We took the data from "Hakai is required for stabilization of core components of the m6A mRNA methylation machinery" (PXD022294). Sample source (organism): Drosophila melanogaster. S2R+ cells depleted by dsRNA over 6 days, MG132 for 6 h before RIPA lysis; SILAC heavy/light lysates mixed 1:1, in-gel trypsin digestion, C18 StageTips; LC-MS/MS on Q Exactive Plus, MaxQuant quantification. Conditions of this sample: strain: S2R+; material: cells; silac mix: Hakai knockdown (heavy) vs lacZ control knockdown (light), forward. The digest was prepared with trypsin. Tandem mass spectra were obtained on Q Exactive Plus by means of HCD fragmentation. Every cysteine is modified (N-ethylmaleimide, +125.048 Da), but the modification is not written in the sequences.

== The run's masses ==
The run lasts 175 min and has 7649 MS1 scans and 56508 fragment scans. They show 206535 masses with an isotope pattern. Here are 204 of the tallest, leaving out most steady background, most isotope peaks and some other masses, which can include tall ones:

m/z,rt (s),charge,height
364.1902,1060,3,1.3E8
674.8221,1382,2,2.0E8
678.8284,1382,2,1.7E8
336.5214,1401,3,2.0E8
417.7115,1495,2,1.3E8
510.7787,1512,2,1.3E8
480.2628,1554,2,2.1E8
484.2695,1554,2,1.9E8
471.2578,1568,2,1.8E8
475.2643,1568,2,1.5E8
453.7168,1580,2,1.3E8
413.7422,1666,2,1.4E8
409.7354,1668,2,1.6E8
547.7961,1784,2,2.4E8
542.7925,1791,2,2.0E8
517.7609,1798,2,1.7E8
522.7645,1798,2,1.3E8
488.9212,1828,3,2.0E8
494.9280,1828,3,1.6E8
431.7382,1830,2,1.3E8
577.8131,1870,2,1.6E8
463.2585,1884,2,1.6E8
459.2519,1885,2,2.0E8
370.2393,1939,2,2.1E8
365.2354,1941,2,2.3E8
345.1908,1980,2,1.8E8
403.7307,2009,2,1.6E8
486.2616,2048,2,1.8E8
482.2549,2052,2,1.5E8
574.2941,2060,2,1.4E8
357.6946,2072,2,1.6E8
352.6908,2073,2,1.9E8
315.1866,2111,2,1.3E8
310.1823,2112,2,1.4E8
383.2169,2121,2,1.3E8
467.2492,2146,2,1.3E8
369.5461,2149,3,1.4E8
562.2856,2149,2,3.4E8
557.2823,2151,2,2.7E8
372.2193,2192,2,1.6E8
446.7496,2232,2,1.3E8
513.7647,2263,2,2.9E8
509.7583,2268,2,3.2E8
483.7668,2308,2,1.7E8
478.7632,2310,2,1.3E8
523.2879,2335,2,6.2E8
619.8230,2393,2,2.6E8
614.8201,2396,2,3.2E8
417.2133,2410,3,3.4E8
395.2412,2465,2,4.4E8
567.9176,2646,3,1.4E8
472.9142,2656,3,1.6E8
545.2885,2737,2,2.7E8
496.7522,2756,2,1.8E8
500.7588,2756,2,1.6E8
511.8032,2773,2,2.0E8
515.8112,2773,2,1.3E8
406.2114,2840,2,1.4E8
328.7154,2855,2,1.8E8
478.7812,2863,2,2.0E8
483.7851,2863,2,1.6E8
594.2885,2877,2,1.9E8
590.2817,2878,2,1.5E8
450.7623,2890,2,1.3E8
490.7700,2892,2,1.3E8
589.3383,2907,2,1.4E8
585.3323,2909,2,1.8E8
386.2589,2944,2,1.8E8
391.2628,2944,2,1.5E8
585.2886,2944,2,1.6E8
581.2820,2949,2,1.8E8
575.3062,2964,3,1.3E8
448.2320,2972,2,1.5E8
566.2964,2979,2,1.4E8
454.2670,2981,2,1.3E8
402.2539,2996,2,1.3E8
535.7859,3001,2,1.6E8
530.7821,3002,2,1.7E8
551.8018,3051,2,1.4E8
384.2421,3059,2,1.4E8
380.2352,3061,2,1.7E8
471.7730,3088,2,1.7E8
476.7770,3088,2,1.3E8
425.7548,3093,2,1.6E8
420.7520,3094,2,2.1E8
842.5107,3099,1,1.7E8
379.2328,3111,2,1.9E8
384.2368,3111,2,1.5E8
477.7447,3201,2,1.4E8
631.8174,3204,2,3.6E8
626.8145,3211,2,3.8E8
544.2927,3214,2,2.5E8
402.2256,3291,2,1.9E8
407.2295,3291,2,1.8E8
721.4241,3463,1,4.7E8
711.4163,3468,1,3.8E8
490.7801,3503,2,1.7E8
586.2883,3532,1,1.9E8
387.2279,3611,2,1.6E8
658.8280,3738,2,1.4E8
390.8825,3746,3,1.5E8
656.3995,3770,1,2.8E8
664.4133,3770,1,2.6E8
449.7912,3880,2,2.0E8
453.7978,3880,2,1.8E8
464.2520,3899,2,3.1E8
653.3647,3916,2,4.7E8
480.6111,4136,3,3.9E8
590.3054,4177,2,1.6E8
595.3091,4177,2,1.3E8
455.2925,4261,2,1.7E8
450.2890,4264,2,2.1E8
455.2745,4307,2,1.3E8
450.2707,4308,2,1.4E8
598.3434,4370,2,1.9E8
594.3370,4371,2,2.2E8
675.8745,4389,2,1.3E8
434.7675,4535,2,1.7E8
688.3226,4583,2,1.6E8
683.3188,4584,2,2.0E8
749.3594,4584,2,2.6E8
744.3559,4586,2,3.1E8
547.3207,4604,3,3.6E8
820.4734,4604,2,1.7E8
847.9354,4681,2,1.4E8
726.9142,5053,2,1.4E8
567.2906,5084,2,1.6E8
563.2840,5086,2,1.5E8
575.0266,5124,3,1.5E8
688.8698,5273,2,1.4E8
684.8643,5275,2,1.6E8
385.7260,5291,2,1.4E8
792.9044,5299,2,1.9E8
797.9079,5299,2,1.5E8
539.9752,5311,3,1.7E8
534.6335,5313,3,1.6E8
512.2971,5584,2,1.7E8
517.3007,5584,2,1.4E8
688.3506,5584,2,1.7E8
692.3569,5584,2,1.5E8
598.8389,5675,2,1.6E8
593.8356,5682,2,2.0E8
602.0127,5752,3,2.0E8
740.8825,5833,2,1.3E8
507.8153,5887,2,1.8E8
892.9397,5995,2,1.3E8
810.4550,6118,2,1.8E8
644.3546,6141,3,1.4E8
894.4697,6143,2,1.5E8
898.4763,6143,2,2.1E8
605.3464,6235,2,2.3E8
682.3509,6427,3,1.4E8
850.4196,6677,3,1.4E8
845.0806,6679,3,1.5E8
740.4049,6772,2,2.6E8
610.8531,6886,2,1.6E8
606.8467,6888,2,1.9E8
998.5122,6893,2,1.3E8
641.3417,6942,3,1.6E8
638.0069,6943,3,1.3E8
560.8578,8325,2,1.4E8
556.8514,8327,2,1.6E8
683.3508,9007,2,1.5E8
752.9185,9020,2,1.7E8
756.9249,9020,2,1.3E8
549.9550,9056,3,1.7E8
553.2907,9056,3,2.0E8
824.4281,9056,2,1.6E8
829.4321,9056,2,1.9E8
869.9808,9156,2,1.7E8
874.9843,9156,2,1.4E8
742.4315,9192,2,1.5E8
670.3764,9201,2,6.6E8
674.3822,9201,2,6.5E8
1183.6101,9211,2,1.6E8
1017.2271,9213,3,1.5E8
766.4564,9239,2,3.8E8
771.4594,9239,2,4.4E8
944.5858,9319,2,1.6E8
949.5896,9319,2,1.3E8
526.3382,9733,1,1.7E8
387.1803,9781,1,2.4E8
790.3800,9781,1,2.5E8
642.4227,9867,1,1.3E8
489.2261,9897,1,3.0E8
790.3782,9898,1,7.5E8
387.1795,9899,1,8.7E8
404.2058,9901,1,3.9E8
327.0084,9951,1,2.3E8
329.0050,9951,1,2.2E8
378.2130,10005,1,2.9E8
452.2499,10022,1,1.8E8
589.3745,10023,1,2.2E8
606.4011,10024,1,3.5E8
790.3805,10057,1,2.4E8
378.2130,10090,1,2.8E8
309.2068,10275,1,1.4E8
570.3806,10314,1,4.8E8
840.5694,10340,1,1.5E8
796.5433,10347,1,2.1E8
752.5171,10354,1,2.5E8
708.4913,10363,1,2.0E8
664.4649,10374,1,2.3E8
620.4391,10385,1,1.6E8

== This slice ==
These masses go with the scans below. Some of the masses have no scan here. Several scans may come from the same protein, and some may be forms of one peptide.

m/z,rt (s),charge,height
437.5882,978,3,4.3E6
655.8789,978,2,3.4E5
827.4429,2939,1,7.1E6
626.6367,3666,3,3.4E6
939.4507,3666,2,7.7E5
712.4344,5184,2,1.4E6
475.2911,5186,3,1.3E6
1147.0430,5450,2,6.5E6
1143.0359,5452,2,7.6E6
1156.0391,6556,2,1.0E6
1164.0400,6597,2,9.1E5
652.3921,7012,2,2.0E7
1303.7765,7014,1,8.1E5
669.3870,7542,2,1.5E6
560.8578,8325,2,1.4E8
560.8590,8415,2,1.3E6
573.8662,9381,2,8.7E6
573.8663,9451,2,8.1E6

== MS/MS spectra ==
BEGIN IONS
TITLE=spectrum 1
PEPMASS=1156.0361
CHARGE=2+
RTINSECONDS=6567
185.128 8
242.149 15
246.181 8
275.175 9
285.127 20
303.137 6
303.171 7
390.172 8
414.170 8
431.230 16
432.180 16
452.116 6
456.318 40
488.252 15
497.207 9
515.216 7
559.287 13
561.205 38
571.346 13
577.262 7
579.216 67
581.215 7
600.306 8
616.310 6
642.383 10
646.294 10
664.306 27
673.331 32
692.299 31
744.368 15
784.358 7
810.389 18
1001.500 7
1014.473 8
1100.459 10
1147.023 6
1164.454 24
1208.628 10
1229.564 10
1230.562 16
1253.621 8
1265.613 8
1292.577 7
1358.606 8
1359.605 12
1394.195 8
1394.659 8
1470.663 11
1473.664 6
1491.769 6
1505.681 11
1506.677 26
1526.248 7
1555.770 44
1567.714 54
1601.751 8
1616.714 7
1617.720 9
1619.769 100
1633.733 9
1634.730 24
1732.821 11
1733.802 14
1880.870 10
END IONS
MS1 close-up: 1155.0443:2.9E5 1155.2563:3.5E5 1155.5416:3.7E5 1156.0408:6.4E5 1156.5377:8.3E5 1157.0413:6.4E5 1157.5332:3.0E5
Possible peptides:
* (+26.02)-LYQGAGGAPPPEGGDDADLKDEL - 40%
Explained peaks: y14 = 1470.663, y15 = 1567.714, y15²⁺ = 784.358, b2 = 303.171, b3 = 431.230, b4 = 488.252, b5 = 559.287, b6 = 616.310, b7 = 673.331, b8 = 744.368, a2 = 275.175

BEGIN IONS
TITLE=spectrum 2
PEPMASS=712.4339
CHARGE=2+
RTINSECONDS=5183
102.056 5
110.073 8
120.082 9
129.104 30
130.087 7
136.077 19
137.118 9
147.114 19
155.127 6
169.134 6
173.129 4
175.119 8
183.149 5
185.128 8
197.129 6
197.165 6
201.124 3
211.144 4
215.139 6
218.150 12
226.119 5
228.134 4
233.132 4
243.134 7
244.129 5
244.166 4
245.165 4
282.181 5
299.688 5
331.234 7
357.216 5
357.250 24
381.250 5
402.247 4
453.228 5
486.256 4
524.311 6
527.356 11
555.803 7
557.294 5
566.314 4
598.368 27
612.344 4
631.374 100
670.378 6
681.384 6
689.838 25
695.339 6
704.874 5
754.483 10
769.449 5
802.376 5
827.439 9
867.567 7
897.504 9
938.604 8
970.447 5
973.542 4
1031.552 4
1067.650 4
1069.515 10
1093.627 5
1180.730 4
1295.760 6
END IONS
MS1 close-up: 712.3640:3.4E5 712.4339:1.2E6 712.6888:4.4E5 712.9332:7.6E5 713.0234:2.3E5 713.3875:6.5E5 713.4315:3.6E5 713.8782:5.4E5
Possible peptides:
* KDLEAIVQPVIAK - 99%
Explained peaks: y1 = 147.114, y2 = 218.150, y3 = 331.234, y5 = 527.356, y7 = 754.483, y8 = 867.567, y9 = 938.604, y10 = 1067.650, y11 = 1180.730, y12 = 1295.760, b2 = 244.129, b3 = 357.216, b4 = 486.256, b5 = 557.294, b6 = 670.378, b7 = 769.449, b8 = 897.504, b10 = 1093.627, y1-H2O = 129.104, y1-NH3 = 130.087, y2-NH3 = 201.124, b2-H2O = 226.119, PVIA internal = 381.250, imm(E) = 102.056

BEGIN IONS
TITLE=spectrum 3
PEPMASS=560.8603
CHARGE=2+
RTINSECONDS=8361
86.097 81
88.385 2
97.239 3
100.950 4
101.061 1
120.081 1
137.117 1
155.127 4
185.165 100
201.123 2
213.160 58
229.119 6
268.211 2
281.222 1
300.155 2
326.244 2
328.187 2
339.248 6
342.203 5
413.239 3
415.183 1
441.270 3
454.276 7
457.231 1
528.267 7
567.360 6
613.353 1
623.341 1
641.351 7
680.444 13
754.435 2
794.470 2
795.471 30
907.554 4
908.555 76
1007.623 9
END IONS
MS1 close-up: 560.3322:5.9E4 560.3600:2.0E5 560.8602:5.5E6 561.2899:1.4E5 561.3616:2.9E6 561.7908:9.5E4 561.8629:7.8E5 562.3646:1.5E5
Possible peptides:
* VLEVIGHILK - 35%
Explained peaks: y5 = 567.360, y6 = 680.444, y8 = 908.555, b2 = 213.160, b3 = 342.203, b4 = 441.270, a2 = 185.165, EV-CO internal = 201.123, EV internal = 229.119, imm(L/I) = 86.097

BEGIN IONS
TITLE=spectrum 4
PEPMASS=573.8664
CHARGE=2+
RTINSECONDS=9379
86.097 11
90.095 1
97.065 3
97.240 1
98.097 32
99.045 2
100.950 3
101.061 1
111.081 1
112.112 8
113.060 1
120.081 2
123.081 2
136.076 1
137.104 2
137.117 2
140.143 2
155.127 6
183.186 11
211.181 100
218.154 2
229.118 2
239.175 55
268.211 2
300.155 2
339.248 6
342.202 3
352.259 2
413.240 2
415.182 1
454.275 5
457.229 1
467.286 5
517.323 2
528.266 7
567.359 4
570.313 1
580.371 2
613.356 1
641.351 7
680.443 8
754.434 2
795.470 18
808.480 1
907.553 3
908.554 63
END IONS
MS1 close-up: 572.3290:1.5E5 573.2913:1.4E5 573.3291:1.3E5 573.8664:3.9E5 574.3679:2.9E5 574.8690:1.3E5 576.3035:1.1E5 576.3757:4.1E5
Possible peptides: no confident match

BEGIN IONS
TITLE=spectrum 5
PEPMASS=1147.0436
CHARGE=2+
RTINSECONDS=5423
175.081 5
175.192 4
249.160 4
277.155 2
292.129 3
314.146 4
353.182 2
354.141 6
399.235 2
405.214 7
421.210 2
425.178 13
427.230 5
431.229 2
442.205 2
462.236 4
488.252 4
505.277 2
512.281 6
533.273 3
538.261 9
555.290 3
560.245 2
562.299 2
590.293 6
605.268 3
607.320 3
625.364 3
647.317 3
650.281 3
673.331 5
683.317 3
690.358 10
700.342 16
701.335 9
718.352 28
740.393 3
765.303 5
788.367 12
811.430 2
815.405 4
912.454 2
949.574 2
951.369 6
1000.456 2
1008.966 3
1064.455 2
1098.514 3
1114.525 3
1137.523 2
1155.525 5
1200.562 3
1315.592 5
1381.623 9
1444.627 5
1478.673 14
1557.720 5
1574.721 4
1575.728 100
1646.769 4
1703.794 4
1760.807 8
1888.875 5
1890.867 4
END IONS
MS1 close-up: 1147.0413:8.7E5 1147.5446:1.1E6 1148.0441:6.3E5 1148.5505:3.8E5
Possible peptides:
* LYQGAGGAPPPEGGDDADLK(+8.01)DEL - 99%
Explained peaks: y4 = 512.281, y5 = 625.364, y6 = 740.393, y7 = 811.430, y10 = 1098.514, y11 = 1155.525, y13 = 1381.623, y14 = 1478.673, y15 = 1575.728, y15²⁺ = 788.367, y16 = 1646.769, y17 = 1703.794, y18 = 1760.807, y20 = 1888.875, y21²⁺ = 1008.966, b2 = 277.155, b3 = 405.214, b4 = 462.236, b5 = 533.273, b6 = 590.293, b7 = 647.317, b8 = 718.352, b9 = 815.405, b10 = 912.454, y11-H2O = 1137.523, y15-H2O = 1557.720, y21-NH3²⁺ = 1000.456, b8-H2O = 700.342, a2 = 249.160, a5 = 505.277, a6 = 562.299, a8 = 690.358, YQ internal = 292.129, QGAG internal = 314.146, PPPE internal = 421.210

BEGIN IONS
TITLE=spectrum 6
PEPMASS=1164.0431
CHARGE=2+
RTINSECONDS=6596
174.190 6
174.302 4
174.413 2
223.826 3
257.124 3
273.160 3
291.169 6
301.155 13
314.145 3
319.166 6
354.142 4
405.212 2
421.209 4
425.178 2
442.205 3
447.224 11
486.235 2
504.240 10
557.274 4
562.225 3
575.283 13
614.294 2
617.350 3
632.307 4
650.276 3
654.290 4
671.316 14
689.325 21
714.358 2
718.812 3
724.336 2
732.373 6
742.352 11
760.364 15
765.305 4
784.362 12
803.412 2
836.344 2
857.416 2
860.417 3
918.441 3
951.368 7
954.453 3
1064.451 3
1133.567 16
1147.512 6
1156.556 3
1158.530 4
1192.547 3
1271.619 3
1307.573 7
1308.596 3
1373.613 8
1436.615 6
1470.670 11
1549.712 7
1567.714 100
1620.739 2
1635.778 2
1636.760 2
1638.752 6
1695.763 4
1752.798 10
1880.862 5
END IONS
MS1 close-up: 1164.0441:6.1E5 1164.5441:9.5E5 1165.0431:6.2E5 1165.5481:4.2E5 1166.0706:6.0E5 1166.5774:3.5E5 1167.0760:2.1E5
Possible peptides:
* (+42.01)-LYQGAGGAPPPEGGDDADLKDEL - 70%
Explained peaks: y5 = 617.350, y6 = 732.373, y7 = 803.412, y8 = 918.441, y11 = 1147.512, y13 = 1373.613, y14 = 1470.670, y15 = 1567.714, y15²⁺ = 784.362, y16 = 1638.752, y17 = 1695.763, y18 = 1752.798, y20 = 1880.862, b2 = 319.166, b3 = 447.224, b4 = 504.240, b5 = 575.283, b6 = 632.307, b7 = 689.325, b8 = 760.364, b9 = 857.416, y6-H2O = 714.358, y15-H2O = 1549.712, y16-H2O = 1620.739, b2-H2O = 301.155, b4-H2O = 486.235, b5-H2O = 557.274, b6-H2O = 614.294, b7-H2O = 671.316, b8-H2O = 742.352, a2 = 291.169, QGA internal = 257.124, QGAG internal = 314.145, PPPE internal = 421.209

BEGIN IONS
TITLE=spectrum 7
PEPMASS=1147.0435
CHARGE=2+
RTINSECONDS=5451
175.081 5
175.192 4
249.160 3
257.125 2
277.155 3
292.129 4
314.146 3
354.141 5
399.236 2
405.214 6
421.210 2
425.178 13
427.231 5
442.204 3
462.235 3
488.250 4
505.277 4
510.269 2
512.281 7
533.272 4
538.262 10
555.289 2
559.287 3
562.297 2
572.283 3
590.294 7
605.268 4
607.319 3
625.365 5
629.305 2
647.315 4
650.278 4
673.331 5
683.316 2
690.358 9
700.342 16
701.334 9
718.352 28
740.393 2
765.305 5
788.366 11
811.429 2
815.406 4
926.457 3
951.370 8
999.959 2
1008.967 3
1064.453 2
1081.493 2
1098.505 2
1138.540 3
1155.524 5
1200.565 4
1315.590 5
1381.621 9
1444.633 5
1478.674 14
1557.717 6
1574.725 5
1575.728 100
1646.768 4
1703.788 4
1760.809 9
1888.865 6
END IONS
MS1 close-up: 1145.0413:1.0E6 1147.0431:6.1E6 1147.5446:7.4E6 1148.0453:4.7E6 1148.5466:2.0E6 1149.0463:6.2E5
Same precursor as scan 5 and at about the same time. Recurring here: scan 5's y14, y15, y15²⁺, y16, y17, y18, y20 and y21²⁺.
Possible peptides:
* LYQGAGGAPPPEGGDDADLK(+8.01)DEL - 99%
Explained peaks: y4 = 512.281, y5 = 625.365, y6 = 740.393, y7 = 811.429, y8 = 926.457, y10 = 1098.505, y11 = 1155.524, y13 = 1381.621, y14 = 1478.674, y15 = 1575.728, y15²⁺ = 788.366, y16 = 1646.768, y17 = 1703.788, y18 = 1760.809, y20 = 1888.865, y21²⁺ = 1008.967, b2 = 277.155, b3 = 405.214, b4 = 462.235, b5 = 533.272, b6 = 590.294, b7 = 647.315, b8 = 718.352, b9 = 815.406, b22²⁺ = 1081.493, y15-H2O = 1557.717, y21-H2O²⁺ = 999.959, b6-H2O = 572.283, b7-H2O = 629.305, b8-H2O = 700.342, a2 = 249.160, a5 = 505.277, a6 = 562.297, a8 = 690.358, QGA internal = 257.125, YQ internal = 292.129, QGAG internal = 314.146, PPPE internal = 421.210

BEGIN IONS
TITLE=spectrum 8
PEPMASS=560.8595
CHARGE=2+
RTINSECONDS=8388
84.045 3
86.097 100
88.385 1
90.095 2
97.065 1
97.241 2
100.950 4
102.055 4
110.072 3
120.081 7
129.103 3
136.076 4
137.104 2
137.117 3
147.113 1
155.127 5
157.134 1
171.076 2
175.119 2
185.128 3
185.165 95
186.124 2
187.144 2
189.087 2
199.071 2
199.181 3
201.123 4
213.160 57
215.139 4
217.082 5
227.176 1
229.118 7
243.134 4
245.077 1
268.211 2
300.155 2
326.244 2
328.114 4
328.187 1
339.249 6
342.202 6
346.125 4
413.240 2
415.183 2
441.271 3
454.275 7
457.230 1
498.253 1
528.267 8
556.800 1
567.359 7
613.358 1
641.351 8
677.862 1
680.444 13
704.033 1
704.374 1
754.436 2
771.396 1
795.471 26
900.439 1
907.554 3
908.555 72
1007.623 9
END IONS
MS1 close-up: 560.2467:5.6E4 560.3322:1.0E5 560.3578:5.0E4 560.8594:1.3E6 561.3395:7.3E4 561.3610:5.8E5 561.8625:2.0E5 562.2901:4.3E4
Possible peptides:
* VLEVIGHILK - 35%
Explained peaks: y1 = 147.113, y5 = 567.359, y6 = 680.444, y8 = 908.555, b2 = 213.160, b3 = 342.202, b4 = 441.271, y1-H2O = 129.103, a2 = 185.165, IL-CO internal = 199.181, EV-CO internal = 201.123, LE-CO internal = 215.139, IL internal = 227.176, EV internal = 229.118, LE internal = 243.134, imm(E-H2O) = 84.045, imm(L/I) = 86.097, imm(E) = 102.055, imm(H) = 110.072

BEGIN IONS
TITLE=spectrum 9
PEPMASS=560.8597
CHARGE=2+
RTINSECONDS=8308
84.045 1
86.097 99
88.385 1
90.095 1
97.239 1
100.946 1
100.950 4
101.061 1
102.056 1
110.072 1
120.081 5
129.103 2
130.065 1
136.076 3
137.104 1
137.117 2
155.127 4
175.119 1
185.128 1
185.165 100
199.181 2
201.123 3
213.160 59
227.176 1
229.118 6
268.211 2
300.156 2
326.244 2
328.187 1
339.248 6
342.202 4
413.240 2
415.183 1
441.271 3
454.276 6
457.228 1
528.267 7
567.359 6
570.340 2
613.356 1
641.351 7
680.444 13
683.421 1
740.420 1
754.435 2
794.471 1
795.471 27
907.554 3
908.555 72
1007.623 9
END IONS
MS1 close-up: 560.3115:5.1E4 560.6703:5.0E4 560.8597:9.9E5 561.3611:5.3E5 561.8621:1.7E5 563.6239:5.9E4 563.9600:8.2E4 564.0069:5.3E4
Possible peptides:
* VLEVIGHILK - 25%
Explained peaks: y5 = 567.359, y6 = 680.444, y8 = 908.555, b2 = 213.160, b3 = 342.202, b4 = 441.271, y1-H2O = 129.103, a2 = 185.165, IL-CO internal = 199.181, EV-CO internal = 201.123, IL internal = 227.176, EV internal = 229.118, imm(E-H2O) = 84.045, imm(L/I) = 86.097, imm(E) = 102.056, imm(H) = 110.072

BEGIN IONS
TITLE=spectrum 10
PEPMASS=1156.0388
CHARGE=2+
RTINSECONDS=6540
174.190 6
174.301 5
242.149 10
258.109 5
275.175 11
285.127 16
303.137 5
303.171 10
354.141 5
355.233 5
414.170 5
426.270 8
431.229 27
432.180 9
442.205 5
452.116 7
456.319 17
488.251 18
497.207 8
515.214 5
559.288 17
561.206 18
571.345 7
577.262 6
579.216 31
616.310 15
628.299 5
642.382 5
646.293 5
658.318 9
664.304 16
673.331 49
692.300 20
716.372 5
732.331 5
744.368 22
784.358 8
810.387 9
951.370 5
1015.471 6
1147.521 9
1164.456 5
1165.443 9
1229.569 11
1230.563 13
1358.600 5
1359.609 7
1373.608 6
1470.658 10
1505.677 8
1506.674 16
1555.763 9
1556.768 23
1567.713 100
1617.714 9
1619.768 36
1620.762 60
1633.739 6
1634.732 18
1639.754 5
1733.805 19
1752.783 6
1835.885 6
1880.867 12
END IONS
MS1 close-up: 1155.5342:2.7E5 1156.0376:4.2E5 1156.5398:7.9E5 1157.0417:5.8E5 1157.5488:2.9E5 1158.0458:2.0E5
Possible peptides:
* (+26.02)-LYQGAGGAPPPEGGDDADLKDEL - 40%
Explained peaks: y11 = 1147.521, y13 = 1373.608, y14 = 1470.658, y15 = 1567.713, y15²⁺ = 784.358, y18 = 1752.783, y20 = 1880.867, b2 = 303.171, b3 = 431.229, b4 = 488.251, b5 = 559.288, b6 = 616.310, b7 = 673.331, b8 = 744.368, a2 = 275.175, a8 = 716.372

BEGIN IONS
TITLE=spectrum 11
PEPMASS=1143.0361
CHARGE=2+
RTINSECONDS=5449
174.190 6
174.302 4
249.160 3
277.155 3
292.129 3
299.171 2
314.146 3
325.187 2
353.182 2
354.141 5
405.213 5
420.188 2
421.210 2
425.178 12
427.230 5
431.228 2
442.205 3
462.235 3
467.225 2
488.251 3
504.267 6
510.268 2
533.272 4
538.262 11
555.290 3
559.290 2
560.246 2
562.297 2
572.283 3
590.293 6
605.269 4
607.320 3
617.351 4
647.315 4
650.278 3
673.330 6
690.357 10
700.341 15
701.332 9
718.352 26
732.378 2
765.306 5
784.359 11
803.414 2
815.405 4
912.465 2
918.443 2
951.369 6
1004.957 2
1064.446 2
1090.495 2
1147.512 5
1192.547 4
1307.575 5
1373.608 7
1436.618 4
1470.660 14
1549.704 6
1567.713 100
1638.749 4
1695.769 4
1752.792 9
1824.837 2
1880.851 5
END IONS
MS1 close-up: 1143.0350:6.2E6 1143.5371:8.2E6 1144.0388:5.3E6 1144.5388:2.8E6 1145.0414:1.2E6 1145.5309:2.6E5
Compared with scan 7, this peptide measures about 8.01 Da lighter. The peaks in common include that scan's b2, b3, b4, b5, b6, b7, b8 and b9. Shifted by that mass: scan 7's y4 to 504.267, y5 to 617.351, y6 to 732.378, y7 to 803.414, y8 to 918.443.
Possible peptides:
* LYQGAGGAPPPEGGDDADLKDEL - 99%
Explained peaks: y4 = 504.267, y5 = 617.351, y6 = 732.378, y7 = 803.414, y8 = 918.443, y10 = 1090.495, y11 = 1147.512, y13 = 1373.608, y14 = 1470.660, y15 = 1567.713, y15²⁺ = 784.359, y16 = 1638.749, y17 = 1695.769, y18 = 1752.792, y20 = 1880.851, y21²⁺ = 1004.957, b2 = 277.155, b3 = 405.213, b4 = 462.235, b5 = 533.272, b6 = 590.293, b7 = 647.315, b8 = 718.352, b9 = 815.405, b10 = 912.465, y15-H2O = 1549.704, b6-H2O = 572.283, b8-H2O = 700.341, b8-NH3 = 701.332, a2 = 249.160, a6 = 562.297, a8 = 690.357, YQ internal = 292.129, QGAG internal = 314.146, YQGA internal = 420.188, PPPE internal = 421.210

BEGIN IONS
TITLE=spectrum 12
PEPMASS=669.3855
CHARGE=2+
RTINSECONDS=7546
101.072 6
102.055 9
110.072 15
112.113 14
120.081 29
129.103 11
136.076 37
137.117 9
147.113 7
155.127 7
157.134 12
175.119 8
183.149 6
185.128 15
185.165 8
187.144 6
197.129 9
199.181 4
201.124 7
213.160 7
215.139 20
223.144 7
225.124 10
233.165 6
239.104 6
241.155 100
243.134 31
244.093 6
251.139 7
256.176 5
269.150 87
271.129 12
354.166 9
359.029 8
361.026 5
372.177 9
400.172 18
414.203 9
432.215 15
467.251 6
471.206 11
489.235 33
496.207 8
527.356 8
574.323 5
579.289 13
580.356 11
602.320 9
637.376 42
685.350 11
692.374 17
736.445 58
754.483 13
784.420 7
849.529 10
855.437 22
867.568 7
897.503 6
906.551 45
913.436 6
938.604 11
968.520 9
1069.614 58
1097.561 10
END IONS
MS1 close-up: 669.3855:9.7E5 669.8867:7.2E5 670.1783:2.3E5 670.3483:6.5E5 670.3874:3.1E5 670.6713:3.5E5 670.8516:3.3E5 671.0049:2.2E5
Possible peptides:
* (+42.01)-DLEAIVQPVIAK - 35%
Explained peaks: y1 = 147.113, y5 = 527.356, y7 = 754.483, y8 = 867.568, y9 = 938.604, b2 = 271.129, b3 = 400.172, b4 = 471.206, y1-H2O = 129.103, y2-NH3 = 201.124, a2 = 243.134, a3 = 372.177, imm(Q) = 101.072, imm(E) = 102.055

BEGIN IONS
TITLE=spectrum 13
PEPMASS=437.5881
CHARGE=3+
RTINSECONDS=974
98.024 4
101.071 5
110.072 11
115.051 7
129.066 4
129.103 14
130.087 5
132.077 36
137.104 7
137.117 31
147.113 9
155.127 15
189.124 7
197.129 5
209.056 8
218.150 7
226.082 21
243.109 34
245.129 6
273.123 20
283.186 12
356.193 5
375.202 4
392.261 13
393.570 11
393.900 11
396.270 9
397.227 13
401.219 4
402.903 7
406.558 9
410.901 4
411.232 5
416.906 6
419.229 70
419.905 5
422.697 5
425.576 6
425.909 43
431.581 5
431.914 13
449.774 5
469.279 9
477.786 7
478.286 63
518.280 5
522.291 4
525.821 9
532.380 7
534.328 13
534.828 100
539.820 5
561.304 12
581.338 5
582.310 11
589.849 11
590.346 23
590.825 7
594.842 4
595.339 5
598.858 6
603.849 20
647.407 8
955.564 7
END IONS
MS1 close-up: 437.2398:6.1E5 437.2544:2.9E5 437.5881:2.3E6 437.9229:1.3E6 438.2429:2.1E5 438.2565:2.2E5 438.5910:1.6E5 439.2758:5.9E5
Possible peptides:
* NQIGDK(+8.01)DK(+8.01)LGAK(+8.01) - 99%
Explained peaks: y1 = 155.127, y3 = 283.186, y4 = 396.270, y5 = 532.380, y6 = 647.407, y7²⁺ = 392.261, y8²⁺ = 449.774, y9 = 955.564, y9²⁺ = 478.286, y10²⁺ = 534.828, y11²⁺ = 598.858, b2 = 243.109, b3 = 356.193, y1-H2O = 137.117, y9-H2O²⁺ = 469.279, y10-H2O²⁺ = 525.821, y11-H2O²⁺ = 589.849, y11-NH3²⁺ = 590.346, b2-NH3 = 226.082, precursor-H2O³⁺ = 431.581, precursor-NH3³⁺ = 431.914, GA internal = 129.066, imm(Q) = 101.071

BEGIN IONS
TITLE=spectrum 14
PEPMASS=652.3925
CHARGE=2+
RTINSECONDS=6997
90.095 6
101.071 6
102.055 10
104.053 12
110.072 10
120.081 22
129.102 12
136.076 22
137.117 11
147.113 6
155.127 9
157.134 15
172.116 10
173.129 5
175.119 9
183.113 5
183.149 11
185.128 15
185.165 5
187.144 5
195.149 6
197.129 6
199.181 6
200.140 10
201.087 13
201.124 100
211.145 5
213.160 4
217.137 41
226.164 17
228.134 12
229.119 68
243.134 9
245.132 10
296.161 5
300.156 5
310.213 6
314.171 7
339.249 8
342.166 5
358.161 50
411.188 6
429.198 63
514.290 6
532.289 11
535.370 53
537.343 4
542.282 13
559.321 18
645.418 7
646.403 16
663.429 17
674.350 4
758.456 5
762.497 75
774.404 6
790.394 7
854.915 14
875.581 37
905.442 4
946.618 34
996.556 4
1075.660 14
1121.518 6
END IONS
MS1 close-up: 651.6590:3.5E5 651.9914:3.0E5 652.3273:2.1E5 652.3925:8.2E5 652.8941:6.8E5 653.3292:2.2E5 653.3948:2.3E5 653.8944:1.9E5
Possible peptides:
* DLEAIVQPVIAK(+8.01) - 99%
Explained peaks: y1 = 155.127, y2 = 226.164, y3 = 339.249, y5 = 535.370, y6 = 663.429, y7 = 762.497, y8 = 875.581, y9 = 946.618, y10 = 1075.660, b2 = 229.119, b3 = 358.161, b4 = 429.198, b5 = 542.282, y1-H2O = 137.117, y6-NH3 = 646.403, b4-H2O = 411.188, a2 = 201.124, a5 = 514.290, AI-CO internal = 157.134, AI internal = 185.128, IV-CO internal = 185.165, PV internal = 197.129, VQ-CO internal = 200.140, EA internal = 201.087, IV internal = 213.160, VQ internal = 228.134, LE internal = 243.134, LEA-H2O internal = 296.161, PVI internal = 310.213, LEA internal = 314.171, imm(Q) = 101.071, imm(E) = 102.055

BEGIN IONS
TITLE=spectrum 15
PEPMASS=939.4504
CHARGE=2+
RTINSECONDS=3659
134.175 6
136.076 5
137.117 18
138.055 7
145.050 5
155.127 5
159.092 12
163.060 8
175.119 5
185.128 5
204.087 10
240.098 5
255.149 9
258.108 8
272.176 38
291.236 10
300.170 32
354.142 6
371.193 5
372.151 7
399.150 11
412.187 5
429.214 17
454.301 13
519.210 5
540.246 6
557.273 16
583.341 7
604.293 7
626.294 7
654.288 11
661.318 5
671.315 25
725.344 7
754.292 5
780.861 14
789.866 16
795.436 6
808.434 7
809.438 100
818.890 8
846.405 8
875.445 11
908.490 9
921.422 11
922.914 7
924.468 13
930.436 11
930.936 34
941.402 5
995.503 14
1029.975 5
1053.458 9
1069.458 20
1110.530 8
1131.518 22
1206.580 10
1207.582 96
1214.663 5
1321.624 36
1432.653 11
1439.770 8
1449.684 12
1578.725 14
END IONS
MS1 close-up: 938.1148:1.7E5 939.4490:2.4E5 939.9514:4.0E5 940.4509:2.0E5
Possible peptides:
* WLEQNPDADPEEYK(+8.01)K(+8.01) - 99%
Explained peaks: y1 = 155.127, y2 = 291.236, y3 = 454.301, y4 = 583.341, y6 = 809.438, y7 = 924.468, y8 = 995.503, y9 = 1110.530, y10 = 1207.582, y10²⁺ = 604.293, y11 = 1321.624, y11²⁺ = 661.318, y12 = 1449.684, y12²⁺ = 725.344, y13 = 1578.725, y13²⁺ = 789.866, y14²⁺ = 846.405, b2 = 300.170, b3 = 429.214, b4 = 557.273, b5 = 671.315, b9 = 1069.458, y1-H2O = 137.117, y12-NH3 = 1432.653, y13-H2O²⁺ = 780.861, b4-NH3 = 540.246, b5-NH3 = 654.288, a2 = 272.176, precursor-H2O²⁺ = 930.436, precursor-NH3²⁺ = 930.936, EQ-H2O internal = 240.098, EQ internal = 258.108, EQN-H2O internal = 354.142, LEQ internal = 371.193, EQN internal = 372.151, PDAD internal = 399.150, PEEY internal = 519.210, imm(Y) = 136.076, imm(W) = 159.092

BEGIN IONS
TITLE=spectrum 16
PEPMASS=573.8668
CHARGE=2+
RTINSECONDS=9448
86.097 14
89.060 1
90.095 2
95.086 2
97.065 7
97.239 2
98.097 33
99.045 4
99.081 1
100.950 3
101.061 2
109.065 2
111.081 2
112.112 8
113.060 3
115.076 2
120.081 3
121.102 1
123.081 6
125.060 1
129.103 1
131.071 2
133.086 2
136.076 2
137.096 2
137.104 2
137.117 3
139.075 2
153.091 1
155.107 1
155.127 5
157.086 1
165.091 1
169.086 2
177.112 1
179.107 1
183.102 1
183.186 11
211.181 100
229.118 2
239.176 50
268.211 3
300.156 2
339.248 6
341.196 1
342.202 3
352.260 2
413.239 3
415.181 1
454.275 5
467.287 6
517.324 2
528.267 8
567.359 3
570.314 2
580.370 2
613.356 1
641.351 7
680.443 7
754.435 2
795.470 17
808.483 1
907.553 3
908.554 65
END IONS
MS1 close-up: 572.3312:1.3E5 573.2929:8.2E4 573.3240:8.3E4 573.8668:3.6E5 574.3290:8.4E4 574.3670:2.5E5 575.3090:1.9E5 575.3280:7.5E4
Possible peptides: not identified

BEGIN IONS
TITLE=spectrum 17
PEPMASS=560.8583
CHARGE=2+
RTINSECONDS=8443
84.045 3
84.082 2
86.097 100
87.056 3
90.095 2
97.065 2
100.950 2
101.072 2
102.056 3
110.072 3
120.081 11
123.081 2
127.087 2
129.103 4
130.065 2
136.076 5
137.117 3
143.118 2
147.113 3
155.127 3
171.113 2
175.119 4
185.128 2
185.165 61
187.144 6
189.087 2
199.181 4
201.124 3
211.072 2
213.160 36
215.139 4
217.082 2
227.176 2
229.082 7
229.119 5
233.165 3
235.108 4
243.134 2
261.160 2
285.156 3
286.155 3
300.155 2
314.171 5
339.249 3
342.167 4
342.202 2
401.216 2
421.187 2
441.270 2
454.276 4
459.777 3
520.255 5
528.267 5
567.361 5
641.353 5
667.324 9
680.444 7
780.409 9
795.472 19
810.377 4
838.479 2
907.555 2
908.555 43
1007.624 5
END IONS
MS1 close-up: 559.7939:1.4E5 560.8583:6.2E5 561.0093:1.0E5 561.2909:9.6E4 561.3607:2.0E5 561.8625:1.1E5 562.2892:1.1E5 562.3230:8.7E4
Possible peptides: unassigned

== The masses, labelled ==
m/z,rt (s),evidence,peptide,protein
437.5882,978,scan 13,NQIGDK(+8.01)DK(+8.01)LGAK(+8.01),Hsc70-3
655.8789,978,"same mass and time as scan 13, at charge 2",NQIGDK(+8.01)DK(+8.01)LGAK(+8.01),Hsc70-3
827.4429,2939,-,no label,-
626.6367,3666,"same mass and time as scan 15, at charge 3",WLEQNPDADPEEYK(+8.01)K(+8.01),Hsc70-3
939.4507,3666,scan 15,WLEQNPDADPEEYK(+8.01)K(+8.01),Hsc70-3
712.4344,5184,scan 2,KDLEAIVQPVIAK,Hsc70-3
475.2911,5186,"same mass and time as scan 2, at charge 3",KDLEAIVQPVIAK,Hsc70-3
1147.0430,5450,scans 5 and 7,LYQGAGGAPPPEGGDDADLK(+8.01)DEL,Hsc70-3
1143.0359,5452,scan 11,LYQGAGGAPPPEGGDDADLKDEL,Hsc70-3
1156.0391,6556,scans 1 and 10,(+26.02)-LYQGAGGAPPPEGGDDADLKDEL (only a guess),"Hsc70-3, if the peptide is right"
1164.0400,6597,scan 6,(+42.01)-LYQGAGGAPPPEGGDDADLKDEL (uncertain),"Hsc70-3, if the peptide is right"
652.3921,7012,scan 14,DLEAIVQPVIAK(+8.01),Hsc70-3
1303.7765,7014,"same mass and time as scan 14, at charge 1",DLEAIVQPVIAK(+8.01),Hsc70-3
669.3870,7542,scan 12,(+42.01)-DLEAIVQPVIAK (only a guess),"Hsc70-3, if the peptide is right"
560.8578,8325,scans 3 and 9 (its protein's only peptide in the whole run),VLEVIGHILK (only a guess),"AT15857p (Q29QD0), if the peptide is right (rests on one peptide)"
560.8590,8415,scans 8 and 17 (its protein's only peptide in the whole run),VLEVIGHILK (only a guess),"AT15857p (Q29QD0), if the peptide is right (rests on one peptide)"
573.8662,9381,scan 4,no label,-
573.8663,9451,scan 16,no label,-

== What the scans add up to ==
- Scans 2, 5, 7, 11, 13, 14 and 15: 5 peptides of Endoplasmic reticulum chaperone BiP (Hsc70-3, P29844). These scans cover residues 574-585, 604-618 and 621-656 of its 656 residues. Scans 1, 6, 10 and 12 may belong here too.